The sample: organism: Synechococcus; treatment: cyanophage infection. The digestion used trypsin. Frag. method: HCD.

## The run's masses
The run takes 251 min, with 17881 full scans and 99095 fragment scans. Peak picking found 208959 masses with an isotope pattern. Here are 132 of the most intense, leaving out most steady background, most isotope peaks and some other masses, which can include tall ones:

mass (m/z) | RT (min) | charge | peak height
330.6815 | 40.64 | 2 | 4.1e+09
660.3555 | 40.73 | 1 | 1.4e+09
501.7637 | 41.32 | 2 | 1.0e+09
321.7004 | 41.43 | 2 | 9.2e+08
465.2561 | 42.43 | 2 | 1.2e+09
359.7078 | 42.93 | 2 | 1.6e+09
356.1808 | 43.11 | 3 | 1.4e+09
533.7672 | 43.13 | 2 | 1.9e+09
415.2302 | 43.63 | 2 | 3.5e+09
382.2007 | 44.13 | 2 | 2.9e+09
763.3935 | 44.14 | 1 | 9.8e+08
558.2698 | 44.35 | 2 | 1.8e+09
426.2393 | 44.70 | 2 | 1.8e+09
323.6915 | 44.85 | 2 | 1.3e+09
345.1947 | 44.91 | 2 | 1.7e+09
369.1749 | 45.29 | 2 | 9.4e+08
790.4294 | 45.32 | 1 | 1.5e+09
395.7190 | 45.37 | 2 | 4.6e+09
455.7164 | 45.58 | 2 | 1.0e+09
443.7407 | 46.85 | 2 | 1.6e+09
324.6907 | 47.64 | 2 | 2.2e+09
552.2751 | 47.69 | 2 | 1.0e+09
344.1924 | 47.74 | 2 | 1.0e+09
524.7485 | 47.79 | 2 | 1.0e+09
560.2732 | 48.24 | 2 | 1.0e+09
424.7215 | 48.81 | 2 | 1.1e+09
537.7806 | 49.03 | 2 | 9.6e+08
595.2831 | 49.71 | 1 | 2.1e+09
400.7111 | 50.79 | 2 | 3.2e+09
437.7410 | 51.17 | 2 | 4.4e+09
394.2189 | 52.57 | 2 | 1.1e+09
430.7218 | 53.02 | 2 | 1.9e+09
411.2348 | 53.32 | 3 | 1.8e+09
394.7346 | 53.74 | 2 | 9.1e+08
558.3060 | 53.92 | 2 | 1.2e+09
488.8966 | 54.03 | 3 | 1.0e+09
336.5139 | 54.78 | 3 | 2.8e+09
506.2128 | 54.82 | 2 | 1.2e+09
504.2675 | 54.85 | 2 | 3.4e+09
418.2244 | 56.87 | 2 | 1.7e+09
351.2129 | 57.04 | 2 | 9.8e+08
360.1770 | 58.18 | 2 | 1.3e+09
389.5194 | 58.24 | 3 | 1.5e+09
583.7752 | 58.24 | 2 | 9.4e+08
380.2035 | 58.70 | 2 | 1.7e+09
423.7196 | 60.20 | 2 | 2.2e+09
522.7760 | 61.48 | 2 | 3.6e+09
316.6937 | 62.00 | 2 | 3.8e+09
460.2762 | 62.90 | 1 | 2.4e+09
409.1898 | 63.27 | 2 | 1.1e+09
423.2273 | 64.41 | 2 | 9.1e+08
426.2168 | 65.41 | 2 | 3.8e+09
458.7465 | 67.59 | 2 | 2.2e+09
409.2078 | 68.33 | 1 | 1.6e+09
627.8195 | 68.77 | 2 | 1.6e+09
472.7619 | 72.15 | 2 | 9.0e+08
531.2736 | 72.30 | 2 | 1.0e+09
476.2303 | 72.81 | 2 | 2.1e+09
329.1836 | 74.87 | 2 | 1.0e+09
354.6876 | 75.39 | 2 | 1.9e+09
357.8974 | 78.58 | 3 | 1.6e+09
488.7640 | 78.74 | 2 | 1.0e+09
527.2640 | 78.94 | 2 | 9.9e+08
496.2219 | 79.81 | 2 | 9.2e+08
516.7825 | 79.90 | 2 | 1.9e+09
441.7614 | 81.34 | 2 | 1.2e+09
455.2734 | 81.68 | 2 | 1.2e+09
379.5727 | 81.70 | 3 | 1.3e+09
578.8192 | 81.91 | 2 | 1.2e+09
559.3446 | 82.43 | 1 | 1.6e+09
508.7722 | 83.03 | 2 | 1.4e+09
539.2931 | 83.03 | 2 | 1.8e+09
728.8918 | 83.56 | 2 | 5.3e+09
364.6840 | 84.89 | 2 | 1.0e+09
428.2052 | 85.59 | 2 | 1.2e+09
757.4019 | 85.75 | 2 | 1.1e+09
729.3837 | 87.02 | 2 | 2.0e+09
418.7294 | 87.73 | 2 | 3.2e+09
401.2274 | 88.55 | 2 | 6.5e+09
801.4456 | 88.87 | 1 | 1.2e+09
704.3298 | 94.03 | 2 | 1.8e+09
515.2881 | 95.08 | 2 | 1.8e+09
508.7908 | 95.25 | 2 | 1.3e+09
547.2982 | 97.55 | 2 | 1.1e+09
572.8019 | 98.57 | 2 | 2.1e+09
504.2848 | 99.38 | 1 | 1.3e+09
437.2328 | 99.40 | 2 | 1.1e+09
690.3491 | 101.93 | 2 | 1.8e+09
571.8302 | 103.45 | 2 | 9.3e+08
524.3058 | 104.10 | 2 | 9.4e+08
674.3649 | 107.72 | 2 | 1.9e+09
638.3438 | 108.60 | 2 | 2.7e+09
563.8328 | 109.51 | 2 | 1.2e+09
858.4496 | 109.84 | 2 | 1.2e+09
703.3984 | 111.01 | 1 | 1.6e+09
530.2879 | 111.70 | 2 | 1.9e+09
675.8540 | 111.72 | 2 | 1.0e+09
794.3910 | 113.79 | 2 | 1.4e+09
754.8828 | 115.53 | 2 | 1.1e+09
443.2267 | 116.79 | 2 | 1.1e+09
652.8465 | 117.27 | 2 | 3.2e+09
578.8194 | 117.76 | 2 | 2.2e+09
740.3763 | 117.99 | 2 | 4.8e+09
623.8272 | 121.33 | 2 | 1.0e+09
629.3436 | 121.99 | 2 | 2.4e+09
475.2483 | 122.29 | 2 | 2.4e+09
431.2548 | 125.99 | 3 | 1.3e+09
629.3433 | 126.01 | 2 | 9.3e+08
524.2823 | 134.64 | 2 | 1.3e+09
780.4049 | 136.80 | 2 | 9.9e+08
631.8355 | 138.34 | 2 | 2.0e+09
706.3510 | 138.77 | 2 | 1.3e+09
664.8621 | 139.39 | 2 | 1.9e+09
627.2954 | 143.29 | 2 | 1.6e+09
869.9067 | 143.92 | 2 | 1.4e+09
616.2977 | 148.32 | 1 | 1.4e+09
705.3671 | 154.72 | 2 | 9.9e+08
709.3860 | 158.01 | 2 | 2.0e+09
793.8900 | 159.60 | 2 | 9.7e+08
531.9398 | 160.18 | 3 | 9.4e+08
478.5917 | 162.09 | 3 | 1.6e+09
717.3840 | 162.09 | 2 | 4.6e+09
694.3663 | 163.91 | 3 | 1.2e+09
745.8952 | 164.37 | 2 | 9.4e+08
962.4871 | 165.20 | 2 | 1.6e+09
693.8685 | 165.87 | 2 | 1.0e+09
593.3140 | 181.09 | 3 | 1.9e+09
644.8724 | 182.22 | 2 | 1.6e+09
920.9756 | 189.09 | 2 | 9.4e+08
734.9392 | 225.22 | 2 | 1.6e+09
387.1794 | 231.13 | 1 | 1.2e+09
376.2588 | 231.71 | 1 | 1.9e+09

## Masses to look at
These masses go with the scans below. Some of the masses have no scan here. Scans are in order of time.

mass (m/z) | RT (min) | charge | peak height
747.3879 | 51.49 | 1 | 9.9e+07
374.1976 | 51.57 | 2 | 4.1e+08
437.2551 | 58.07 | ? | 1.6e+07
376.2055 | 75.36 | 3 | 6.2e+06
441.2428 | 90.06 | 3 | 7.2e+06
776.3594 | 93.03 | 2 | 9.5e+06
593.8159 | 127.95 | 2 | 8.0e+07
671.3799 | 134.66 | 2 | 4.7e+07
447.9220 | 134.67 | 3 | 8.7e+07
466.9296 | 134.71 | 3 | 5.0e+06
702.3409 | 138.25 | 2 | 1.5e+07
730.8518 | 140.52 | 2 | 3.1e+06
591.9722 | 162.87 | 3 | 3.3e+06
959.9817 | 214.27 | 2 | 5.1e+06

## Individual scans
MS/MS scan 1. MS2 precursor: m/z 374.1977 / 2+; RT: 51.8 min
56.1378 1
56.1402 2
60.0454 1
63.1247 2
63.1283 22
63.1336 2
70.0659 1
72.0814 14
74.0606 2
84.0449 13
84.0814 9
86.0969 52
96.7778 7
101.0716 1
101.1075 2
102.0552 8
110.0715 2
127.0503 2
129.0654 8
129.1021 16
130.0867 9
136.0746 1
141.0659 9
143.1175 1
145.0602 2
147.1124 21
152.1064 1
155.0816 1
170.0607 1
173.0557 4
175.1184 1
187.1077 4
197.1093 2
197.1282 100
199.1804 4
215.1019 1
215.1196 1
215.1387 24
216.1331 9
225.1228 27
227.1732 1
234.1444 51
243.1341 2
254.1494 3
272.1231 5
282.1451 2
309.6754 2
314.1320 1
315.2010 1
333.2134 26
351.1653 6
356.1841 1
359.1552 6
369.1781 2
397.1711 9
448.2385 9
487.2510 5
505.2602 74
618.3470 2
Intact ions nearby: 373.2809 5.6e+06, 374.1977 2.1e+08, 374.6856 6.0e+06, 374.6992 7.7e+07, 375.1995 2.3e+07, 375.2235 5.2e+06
Fragment assignments:
mz,ion
147.1124,y1
234.1444,y2
333.2134,y3
448.2385,y4
505.2602,y5
618.3470,y6
309.6754,y6^2
243.1341,b2
129.1021,y1-H2O
130.0867,y1-NH3
216.1331,y2-H2O
315.2010,y3-H2O
487.2510,y5-H2O
225.1228,b2-H2O
282.1451,b3-H2O
397.1711,b4-H2O
102.0552,a1
215.1387,a2
145.0602,internal GD-CO
173.0557,internal GD
187.1077,internal VS
215.1019,internal DV
272.1231,internal GDV
359.1552,internal GDVS
60.0454,Imm-S
72.0814,Imm-V
84.0449,Imm-E-H2O
84.0814,Imm-K-NH3
86.0969,Imm-L/I
101.1075,Imm-K
Possible identities:
#1 ELGDVSK (confident, 99%)

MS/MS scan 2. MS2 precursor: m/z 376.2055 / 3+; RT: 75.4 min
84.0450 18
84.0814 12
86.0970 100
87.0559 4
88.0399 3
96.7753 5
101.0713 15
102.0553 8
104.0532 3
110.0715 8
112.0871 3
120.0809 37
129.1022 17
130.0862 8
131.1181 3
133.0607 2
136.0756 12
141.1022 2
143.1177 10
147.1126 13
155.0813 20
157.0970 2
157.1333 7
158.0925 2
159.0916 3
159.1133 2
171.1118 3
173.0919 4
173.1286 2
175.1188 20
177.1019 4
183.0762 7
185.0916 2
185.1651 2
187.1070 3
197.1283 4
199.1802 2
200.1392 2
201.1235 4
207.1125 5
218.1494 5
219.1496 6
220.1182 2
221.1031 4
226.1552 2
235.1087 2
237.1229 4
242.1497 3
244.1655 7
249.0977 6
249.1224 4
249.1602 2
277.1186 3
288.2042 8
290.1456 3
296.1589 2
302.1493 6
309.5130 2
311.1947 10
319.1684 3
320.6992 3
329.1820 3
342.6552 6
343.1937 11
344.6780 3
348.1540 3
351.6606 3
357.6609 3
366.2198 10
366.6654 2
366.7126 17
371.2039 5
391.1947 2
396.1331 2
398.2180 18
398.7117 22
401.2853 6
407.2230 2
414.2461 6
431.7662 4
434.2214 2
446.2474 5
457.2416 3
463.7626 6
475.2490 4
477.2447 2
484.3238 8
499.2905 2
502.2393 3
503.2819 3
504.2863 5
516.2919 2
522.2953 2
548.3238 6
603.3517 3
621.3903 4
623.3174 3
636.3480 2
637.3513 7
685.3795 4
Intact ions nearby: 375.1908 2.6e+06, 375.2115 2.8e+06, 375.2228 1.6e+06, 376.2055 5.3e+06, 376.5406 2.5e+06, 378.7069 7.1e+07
Fragment assignments:
mz,ion
175.1188,y1
288.2042,y2
401.2853,y3
548.3238,y4
685.3795,y5
343.1937,y5^2
407.2230,y6^2
463.7626,y7^2
309.5130,y7^3
499.2905,y8^2
290.1456,b5^2
158.0925,y1-NH3
484.3238,y4-CH4SO
311.1947,y5-CH4SO^2
398.7117,y6-NH3^2
431.7662,y7-CH4SO^2
183.0762,b2-H2O
296.1589,b3-H2O
102.0553,a1
173.0919,a2
84.0450,Imm-E-H2O
86.0970,Imm-L/I
101.0713,Imm-Q
104.0532,Imm-M
110.0715,Imm-H
112.0871,Imm-R-NH3
Possible identities:
#1 EALQHM(ox)IIR (confident, 99%)

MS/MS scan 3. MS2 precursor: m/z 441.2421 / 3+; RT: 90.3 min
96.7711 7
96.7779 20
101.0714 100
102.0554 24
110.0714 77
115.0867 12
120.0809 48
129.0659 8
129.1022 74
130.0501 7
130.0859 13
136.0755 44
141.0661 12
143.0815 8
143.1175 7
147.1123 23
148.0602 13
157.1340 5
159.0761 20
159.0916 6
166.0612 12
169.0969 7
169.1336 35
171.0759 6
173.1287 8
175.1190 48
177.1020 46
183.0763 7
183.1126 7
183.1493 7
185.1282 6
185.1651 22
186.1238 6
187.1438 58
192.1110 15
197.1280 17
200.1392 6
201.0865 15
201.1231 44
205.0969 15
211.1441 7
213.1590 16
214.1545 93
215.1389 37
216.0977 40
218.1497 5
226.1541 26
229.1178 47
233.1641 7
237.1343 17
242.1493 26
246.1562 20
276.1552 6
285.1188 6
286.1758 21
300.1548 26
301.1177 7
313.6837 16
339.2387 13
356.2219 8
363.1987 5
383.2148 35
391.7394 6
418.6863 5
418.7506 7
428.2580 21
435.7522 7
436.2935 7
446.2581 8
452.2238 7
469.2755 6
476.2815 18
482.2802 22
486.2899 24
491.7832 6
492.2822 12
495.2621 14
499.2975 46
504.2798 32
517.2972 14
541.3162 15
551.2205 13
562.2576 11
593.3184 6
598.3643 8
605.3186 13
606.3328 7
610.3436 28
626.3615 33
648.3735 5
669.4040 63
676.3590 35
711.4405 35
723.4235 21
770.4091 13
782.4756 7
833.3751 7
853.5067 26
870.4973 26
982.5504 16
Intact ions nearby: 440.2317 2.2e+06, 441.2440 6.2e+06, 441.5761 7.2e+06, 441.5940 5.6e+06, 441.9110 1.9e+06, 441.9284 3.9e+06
Fragment assignments:
mz,ion
175.1190,y1
246.1562,y2
383.2148,y3
192.1110,y3^2
482.2802,y4
610.3436,y5
723.4235,y6
870.4973,y7
435.7522,y7^2
504.2798,y8^2
216.0977,b2
452.2238,b4
300.1548,b5^2
593.3184,y5-NH3
101.0714,Imm-Q
110.0714,Imm-H
120.0809,Imm-F
Possible identities:
#1 TNVHFLQVHAR (confident, 99%)

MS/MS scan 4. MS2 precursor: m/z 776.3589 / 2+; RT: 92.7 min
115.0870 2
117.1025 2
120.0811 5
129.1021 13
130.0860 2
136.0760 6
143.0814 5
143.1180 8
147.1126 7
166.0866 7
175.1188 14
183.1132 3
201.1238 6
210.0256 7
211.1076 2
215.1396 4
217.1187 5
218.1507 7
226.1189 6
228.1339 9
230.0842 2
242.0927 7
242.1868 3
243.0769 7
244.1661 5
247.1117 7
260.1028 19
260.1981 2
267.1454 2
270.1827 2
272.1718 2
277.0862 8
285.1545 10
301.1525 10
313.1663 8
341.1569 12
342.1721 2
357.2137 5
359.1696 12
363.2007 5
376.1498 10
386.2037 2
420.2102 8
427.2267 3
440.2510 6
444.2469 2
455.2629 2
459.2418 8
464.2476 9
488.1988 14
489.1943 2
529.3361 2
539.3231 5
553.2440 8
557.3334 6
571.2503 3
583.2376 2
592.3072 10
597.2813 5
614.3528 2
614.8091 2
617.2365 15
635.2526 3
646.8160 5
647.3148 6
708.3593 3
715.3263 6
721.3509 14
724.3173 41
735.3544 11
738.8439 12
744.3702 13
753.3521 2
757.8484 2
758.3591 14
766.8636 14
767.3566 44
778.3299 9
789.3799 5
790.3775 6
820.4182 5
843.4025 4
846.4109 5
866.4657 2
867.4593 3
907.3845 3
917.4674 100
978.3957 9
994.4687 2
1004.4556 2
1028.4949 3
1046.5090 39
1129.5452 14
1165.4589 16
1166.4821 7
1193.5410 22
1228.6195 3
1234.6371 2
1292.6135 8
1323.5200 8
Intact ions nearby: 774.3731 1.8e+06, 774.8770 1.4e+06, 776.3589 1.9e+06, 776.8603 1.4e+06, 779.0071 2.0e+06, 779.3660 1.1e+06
Fragment assignments:
mz,ion
175.1188,y1
363.2007,y3
464.2476,y4
592.3072,y5
721.3509,y6
820.4182,y7
917.4674,y8
459.2418,y8^2
1046.5090,y9
1193.5410,y10
597.2813,y10^2
1292.6135,y11
646.8160,y11^2
260.1028,b2
359.1696,b3
635.2526,b5
1028.4949,y9-H2O
1129.5452,y10-CH4SO
1228.6195,y11-CH4SO
614.8091,y11-CH4SO^2
738.8439,y12-H2O^2
242.0927,b2-H2O
341.1569,b3-H2O
488.1988,b4-H2O
571.2503,b5-CH4SO
617.2365,b5-H2O
767.3566,precursor-H2O^2
247.1117,internal VM(ox)
277.0862,internal M(ox)E
647.3148,y11^2 13C
Possible identities:
#1 GW(ox)VM(ox)EPVEQTTSR (likely, 75%)

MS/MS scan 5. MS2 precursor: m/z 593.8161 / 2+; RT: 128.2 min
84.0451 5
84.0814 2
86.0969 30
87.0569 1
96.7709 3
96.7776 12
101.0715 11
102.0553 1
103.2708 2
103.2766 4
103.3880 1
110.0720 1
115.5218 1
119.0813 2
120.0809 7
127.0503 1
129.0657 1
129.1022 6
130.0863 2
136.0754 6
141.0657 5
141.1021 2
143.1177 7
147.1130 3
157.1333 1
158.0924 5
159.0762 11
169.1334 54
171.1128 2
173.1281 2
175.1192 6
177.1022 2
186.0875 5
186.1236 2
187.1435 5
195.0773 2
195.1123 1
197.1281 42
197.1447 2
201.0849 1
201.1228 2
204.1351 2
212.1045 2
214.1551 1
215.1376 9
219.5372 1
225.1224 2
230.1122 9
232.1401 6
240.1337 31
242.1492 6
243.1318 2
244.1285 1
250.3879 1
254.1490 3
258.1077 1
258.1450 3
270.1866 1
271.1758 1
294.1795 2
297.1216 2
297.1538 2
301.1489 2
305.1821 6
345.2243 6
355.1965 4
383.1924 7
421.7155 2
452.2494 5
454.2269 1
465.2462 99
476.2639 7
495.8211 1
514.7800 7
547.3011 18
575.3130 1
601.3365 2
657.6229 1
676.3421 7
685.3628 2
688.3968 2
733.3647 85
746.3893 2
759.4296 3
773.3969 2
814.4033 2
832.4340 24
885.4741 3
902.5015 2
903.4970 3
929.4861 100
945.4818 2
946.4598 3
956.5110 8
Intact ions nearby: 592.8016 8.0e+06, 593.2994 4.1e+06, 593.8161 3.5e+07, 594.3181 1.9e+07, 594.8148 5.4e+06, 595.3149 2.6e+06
Fragment assignments:
mz,ion
175.1192,y1
232.1401,y2
345.2243,y3
476.2639,y4
547.3011,y5
676.3421,y6
733.3647,y7
832.4340,y8
929.4861,y9
465.2462,y9^2
514.7800,y10^2
159.0762,b2
258.1450,b3
355.1965,b4
158.0924,y1-NH3
141.0657,b2-H2O
240.1337,b3-H2O
143.1177,internal LG-CO
169.1334,internal VP-CO
171.1128,internal LG
197.1281,internal VP
201.0849,internal EA
254.1490,internal PVG
258.1077,internal GEA
383.1924,internal PVGE
454.2269,internal PVGEA
84.0451,Imm-E-H2O
86.0969,Imm-L/I
102.0553,Imm-E
Possible identities:
#1 ASVPVGEAMLGR (confident, 99%)

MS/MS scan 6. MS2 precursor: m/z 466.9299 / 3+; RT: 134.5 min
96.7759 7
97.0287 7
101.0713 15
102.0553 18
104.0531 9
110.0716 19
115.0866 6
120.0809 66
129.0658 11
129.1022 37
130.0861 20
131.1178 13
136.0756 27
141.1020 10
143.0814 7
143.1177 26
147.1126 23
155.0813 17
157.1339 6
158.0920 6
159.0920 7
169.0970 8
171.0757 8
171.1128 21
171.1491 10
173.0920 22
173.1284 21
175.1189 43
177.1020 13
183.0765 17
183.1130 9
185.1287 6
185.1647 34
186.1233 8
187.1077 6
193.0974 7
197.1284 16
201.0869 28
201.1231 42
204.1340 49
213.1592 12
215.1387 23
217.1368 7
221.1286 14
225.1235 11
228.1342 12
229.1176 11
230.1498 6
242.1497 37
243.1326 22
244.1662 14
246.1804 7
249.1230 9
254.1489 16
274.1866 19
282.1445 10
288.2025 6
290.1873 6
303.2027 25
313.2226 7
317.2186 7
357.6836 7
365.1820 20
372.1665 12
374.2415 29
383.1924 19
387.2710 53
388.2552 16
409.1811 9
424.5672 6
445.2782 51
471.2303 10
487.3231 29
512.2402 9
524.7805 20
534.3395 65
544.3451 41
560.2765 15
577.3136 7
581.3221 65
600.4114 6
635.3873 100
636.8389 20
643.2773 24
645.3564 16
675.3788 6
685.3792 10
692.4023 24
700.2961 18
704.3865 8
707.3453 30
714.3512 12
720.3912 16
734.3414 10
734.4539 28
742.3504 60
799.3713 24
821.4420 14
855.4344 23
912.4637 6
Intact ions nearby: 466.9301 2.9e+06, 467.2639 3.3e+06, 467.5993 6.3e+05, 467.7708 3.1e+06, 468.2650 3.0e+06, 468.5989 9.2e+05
Fragment assignments:
mz,ion
147.1126,y1
246.1804,y2
317.2186,y3
388.2552,y4
487.3231,y5
244.1662,y5^2
600.4114,y6
372.1665,b3
471.2303,b4
700.2961,b6
799.3713,b7
912.4637,b8
577.3136,b11^2
129.1022,y1-H2O
130.0861,y1-NH3
110.0716,Imm-H
136.0756,Imm-Y
Possible identities:
#1 YAHVGD(cam)VIVAAVK (unlikely, 15%)
#2 YAHVGDVIVAAVK(cam) (unlikely, 15%)
The doubt is over which residue is modified.

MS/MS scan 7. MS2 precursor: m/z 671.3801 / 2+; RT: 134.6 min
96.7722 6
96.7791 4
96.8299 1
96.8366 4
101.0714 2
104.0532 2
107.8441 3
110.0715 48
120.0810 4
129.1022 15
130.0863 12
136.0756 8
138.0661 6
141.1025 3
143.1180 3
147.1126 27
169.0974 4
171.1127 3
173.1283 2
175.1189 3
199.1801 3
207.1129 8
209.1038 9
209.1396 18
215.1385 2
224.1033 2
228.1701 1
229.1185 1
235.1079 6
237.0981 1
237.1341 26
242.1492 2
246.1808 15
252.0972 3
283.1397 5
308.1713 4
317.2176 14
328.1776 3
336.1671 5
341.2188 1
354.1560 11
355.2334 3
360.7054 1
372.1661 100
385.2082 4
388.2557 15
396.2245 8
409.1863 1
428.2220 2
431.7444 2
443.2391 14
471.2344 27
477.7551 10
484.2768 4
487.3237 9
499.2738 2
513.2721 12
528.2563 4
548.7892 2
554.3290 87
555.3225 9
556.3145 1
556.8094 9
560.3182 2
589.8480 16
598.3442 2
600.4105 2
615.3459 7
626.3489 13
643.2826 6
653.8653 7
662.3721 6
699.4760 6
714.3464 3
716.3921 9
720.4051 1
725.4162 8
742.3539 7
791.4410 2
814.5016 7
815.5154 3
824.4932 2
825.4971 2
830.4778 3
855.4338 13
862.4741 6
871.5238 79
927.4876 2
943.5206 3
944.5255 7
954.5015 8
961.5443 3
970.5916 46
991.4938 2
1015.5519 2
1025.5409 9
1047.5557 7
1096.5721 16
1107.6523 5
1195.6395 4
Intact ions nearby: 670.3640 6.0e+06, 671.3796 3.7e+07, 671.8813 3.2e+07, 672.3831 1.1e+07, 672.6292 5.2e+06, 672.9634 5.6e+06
Fragment assignments:
mz,ion
147.1126,y1
246.1808,y2
317.2176,y3
388.2557,y4
487.3237,y5
600.4105,y6
699.4760,y7
814.5016,y8
871.5238,y9
970.5916,y10
1107.6523,y11
554.3290,y11^2
589.8480,y12^2
235.1079,b2
372.1661,b3
471.2344,b4
528.2563,b5
643.2826,b6
742.3539,b7
855.4338,b8
428.2220,b8^2
954.5015,b9
477.7551,b9^2
1025.5409,b10
513.2721,b10^2
1096.5721,b11
548.7892,b11^2
1195.6395,b12
129.1022,y1-H2O
130.0863,y1-NH3
228.1701,y2-H2O
354.1560,b3-H2O
207.1129,a2
443.2391,a4
662.3721,precursor-H2O^2
143.1180,internal VA-CO
171.1127,internal VA
209.1038,internal AH
209.1396,internal HV-CO
237.1341,internal HV
242.1492,internal VAA
308.1713,internal AHV
341.2188,internal VAAV
355.2334,internal IVAA
385.2082,internal GDVI
110.0715,Imm-H
136.0756,Imm-Y
Possible identities:
#1 YAHVGDVIVAAVK (confident, 99%)

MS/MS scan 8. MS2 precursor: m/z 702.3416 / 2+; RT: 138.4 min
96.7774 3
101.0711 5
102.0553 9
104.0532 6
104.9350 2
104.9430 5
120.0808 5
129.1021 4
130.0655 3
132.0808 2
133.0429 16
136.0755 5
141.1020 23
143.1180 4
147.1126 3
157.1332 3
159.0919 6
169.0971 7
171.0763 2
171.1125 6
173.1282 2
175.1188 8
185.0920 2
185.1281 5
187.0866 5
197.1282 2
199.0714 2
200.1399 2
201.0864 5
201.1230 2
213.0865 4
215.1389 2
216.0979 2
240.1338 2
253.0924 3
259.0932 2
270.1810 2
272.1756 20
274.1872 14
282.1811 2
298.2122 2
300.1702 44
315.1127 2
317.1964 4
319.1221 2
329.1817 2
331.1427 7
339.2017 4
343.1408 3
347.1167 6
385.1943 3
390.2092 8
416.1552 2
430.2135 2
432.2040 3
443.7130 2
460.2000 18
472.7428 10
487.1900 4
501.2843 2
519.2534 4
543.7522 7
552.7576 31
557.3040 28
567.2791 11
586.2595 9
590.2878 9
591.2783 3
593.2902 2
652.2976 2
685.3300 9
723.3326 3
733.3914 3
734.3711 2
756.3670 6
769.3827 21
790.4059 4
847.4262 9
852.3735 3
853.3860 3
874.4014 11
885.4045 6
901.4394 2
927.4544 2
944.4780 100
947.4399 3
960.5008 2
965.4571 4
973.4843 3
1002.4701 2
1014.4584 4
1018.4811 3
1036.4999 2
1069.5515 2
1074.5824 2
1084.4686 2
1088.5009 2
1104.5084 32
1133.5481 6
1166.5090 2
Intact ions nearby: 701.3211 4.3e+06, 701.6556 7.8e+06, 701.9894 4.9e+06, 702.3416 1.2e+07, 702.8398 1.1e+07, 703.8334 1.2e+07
Fragment assignments:
mz,ion
175.1188,y1
390.2092,y4
519.2534,y5
590.2878,y6
790.4059,y8
847.4262,y9
944.4780,y10
472.7428,y10^2
1104.5084,y11
552.7576,y11^2
300.1702,b2
460.2000,b3
927.4544,y10-NH3
543.7522,y11-H2O^2
272.1756,a2
432.2040,a3
157.1332,internal LA-CO
173.1282,internal SL-CO
185.1281,internal LA
201.0864,internal AE
201.1230,internal SL
216.0979,internal AGS
315.1127,internal C(cam)PG
319.1221,internal WC(cam)-CO
329.1817,internal GSLA
347.1167,internal WC(cam)
102.0553,Imm-E
133.0429,Imm-C(cam)
159.0919,Imm-W
Possible identities:
#1 IWC(cam)PGSLAEAGSR (confident, 99%)
Likely co-fragmented peptide: DHYAVVAEESTMPDPADVR [z=3] - b2 253.0924, y2 274.1872, b3 416.1552, b4 487.1900, y5 557.3040, b5 586.2595, b6 685.3300, b7 756.3670, y7 769.3827, b8 885.4045, y10 1088.5009

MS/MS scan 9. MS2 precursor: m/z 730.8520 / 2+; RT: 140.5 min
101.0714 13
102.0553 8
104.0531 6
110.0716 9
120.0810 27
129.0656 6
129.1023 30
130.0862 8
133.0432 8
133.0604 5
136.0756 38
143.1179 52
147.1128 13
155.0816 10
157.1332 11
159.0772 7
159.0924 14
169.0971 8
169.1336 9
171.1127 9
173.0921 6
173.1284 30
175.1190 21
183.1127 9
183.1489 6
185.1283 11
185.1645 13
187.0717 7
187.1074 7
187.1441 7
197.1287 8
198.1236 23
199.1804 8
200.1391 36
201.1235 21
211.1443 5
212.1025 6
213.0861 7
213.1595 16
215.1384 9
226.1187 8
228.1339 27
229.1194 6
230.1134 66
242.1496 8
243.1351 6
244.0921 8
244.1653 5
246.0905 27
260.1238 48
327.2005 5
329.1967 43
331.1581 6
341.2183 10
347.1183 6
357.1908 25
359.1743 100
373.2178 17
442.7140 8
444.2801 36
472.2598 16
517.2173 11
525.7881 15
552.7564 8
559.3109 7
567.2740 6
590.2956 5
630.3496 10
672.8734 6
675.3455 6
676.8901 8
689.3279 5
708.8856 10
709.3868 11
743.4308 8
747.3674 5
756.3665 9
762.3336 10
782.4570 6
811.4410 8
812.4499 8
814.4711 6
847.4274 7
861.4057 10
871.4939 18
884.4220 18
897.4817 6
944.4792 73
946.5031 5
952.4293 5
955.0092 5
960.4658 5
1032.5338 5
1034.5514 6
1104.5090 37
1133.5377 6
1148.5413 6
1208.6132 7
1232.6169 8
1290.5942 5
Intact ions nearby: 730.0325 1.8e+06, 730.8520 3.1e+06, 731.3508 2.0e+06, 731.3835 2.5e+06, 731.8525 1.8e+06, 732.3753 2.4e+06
Against scan 8, this peptide measures about 57.02 Da heavier. Recurring here: that scan's y1, y6, y9, y10, y11 and y11^2. Shifted by that mass: that scan's b2 to 357.1908, b3 to 517.2173.
Fragment assignments:
mz,ion
175.1190,y1
590.2956,y6
847.4274,y9
944.4792,y10
1104.5090,y11
552.7564,y11^2
1290.5942,y12
171.1127,b1
357.1908,b2
517.2173,b3
143.1179,a1
329.1967,a2
102.0553,Imm-E
133.0432,Imm-C(cam)
159.0924,Imm-W
Possible identities:
#1 (cam)-IWC(cam)PGSLAEAGSR (likely, 80%)

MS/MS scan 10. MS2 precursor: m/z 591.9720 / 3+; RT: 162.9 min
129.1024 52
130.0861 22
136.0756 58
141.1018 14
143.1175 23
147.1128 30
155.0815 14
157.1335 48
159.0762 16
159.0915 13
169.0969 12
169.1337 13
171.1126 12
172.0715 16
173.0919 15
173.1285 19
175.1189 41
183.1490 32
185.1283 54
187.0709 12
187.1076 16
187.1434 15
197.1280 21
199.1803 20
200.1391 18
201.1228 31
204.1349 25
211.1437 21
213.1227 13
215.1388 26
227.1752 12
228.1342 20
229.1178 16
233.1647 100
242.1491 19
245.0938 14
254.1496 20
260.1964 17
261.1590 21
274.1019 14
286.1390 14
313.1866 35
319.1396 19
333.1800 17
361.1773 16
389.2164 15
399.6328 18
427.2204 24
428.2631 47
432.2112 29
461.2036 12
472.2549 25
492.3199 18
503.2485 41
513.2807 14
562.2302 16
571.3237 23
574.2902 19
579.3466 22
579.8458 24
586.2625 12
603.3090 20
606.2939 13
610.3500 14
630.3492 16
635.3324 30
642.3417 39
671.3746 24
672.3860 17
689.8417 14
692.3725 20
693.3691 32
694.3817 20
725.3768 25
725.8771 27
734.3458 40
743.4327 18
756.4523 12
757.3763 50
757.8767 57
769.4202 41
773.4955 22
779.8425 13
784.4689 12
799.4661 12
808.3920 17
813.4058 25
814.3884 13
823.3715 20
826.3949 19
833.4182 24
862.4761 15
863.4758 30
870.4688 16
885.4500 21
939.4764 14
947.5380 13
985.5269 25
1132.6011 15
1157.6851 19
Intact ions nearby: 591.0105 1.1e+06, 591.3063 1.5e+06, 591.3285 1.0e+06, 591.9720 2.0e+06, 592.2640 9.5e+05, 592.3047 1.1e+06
Fragment assignments:
mz,ion
147.1128,y1
260.1964,y2
187.1434,y3^2
756.4523,y7
985.5269,y10
1132.6011,y11
635.3324,y12^2
757.3763,y14^2
261.1590,b2
814.3884,b15^2
129.1024,y1-H2O
130.0861,y1-NH3
725.3768,y14-CH4SO^2
233.1647,a2
725.8771,y14-CH4SO^2 13C
757.8767,y14^2 13C
Possible identities:
#1 LFPM(ox)HFGGDNPATLLK (confident, 99%)

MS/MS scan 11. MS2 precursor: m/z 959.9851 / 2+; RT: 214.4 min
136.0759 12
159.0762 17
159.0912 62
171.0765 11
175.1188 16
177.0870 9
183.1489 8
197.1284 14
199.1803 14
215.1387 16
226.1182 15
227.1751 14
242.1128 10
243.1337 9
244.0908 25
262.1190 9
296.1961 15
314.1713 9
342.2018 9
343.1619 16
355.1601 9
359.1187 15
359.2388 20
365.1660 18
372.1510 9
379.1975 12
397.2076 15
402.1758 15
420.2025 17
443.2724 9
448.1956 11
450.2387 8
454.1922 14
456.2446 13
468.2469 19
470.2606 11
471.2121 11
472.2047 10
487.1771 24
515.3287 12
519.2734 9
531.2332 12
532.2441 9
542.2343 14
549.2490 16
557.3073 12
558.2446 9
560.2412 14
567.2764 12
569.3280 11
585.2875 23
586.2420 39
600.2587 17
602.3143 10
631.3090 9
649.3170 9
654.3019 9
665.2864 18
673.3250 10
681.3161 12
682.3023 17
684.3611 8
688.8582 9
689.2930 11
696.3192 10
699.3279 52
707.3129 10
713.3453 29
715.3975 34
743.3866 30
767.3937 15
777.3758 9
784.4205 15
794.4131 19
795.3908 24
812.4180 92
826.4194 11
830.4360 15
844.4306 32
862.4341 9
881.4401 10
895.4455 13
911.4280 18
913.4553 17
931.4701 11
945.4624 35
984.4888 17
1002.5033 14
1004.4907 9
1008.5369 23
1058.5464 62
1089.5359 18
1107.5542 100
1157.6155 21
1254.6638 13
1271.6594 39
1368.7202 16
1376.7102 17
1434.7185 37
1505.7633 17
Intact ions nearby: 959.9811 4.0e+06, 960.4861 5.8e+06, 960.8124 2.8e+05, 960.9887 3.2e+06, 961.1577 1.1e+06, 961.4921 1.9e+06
Fragment assignments:
mz,ion
177.0870,y2
365.1660,y4
665.2864,y7
911.4280,y9
1107.5542,y11
227.1751,b2
342.2018,b3
470.2606,b4
585.2875,b5
713.3453,b6
812.4180,b7
1008.5369,b9
1254.6638,b11
1368.7202,b13
159.0762,y2-H2O
1089.5359,y11-H2O
567.2764,b5-H2O
696.3192,b6-NH3
795.3908,b7-NH3
199.1803,a2
784.4205,a7
262.1190,internal FGG
296.1961,internal VPV
343.1619,internal DQV
359.1187,internal DQD
372.1510,internal QDQ
402.1758,internal GGWT
448.1956,internal FGGW
472.2047,internal IDQD
487.1771,internal DQDQ
557.3073,internal PVVFGG
159.0912,Imm-W
Possible identities:
#1 LIDQDQVPVVFGGWTSAS (confident, 99%)

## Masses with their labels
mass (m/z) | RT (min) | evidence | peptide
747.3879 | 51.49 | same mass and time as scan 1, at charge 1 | ELGDVSK
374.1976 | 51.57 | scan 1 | ELGDVSK
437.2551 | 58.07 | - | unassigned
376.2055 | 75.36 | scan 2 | EALQHM(ox)IIR
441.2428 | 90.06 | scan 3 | TNVHFLQVHAR
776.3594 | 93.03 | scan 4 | GW(ox)VM(ox)EPVEQTTSR (uncertain)
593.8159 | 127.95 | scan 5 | ASVPVGEAMLGR
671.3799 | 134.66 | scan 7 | YAHVGDVIVAAVK
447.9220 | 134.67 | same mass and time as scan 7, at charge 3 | YAHVGDVIVAAVK
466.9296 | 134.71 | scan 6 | YAHVGD(cam)VIVAAVK (only a guess)
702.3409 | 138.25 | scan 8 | IWC(cam)PGSLAEAGSR
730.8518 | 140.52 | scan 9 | (cam)-IWC(cam)PGSLAEAGSR (uncertain)
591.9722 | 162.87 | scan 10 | LFPM(ox)HFGGDNPATLLK
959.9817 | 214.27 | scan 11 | LIDQDQVPVVFGGWTSAS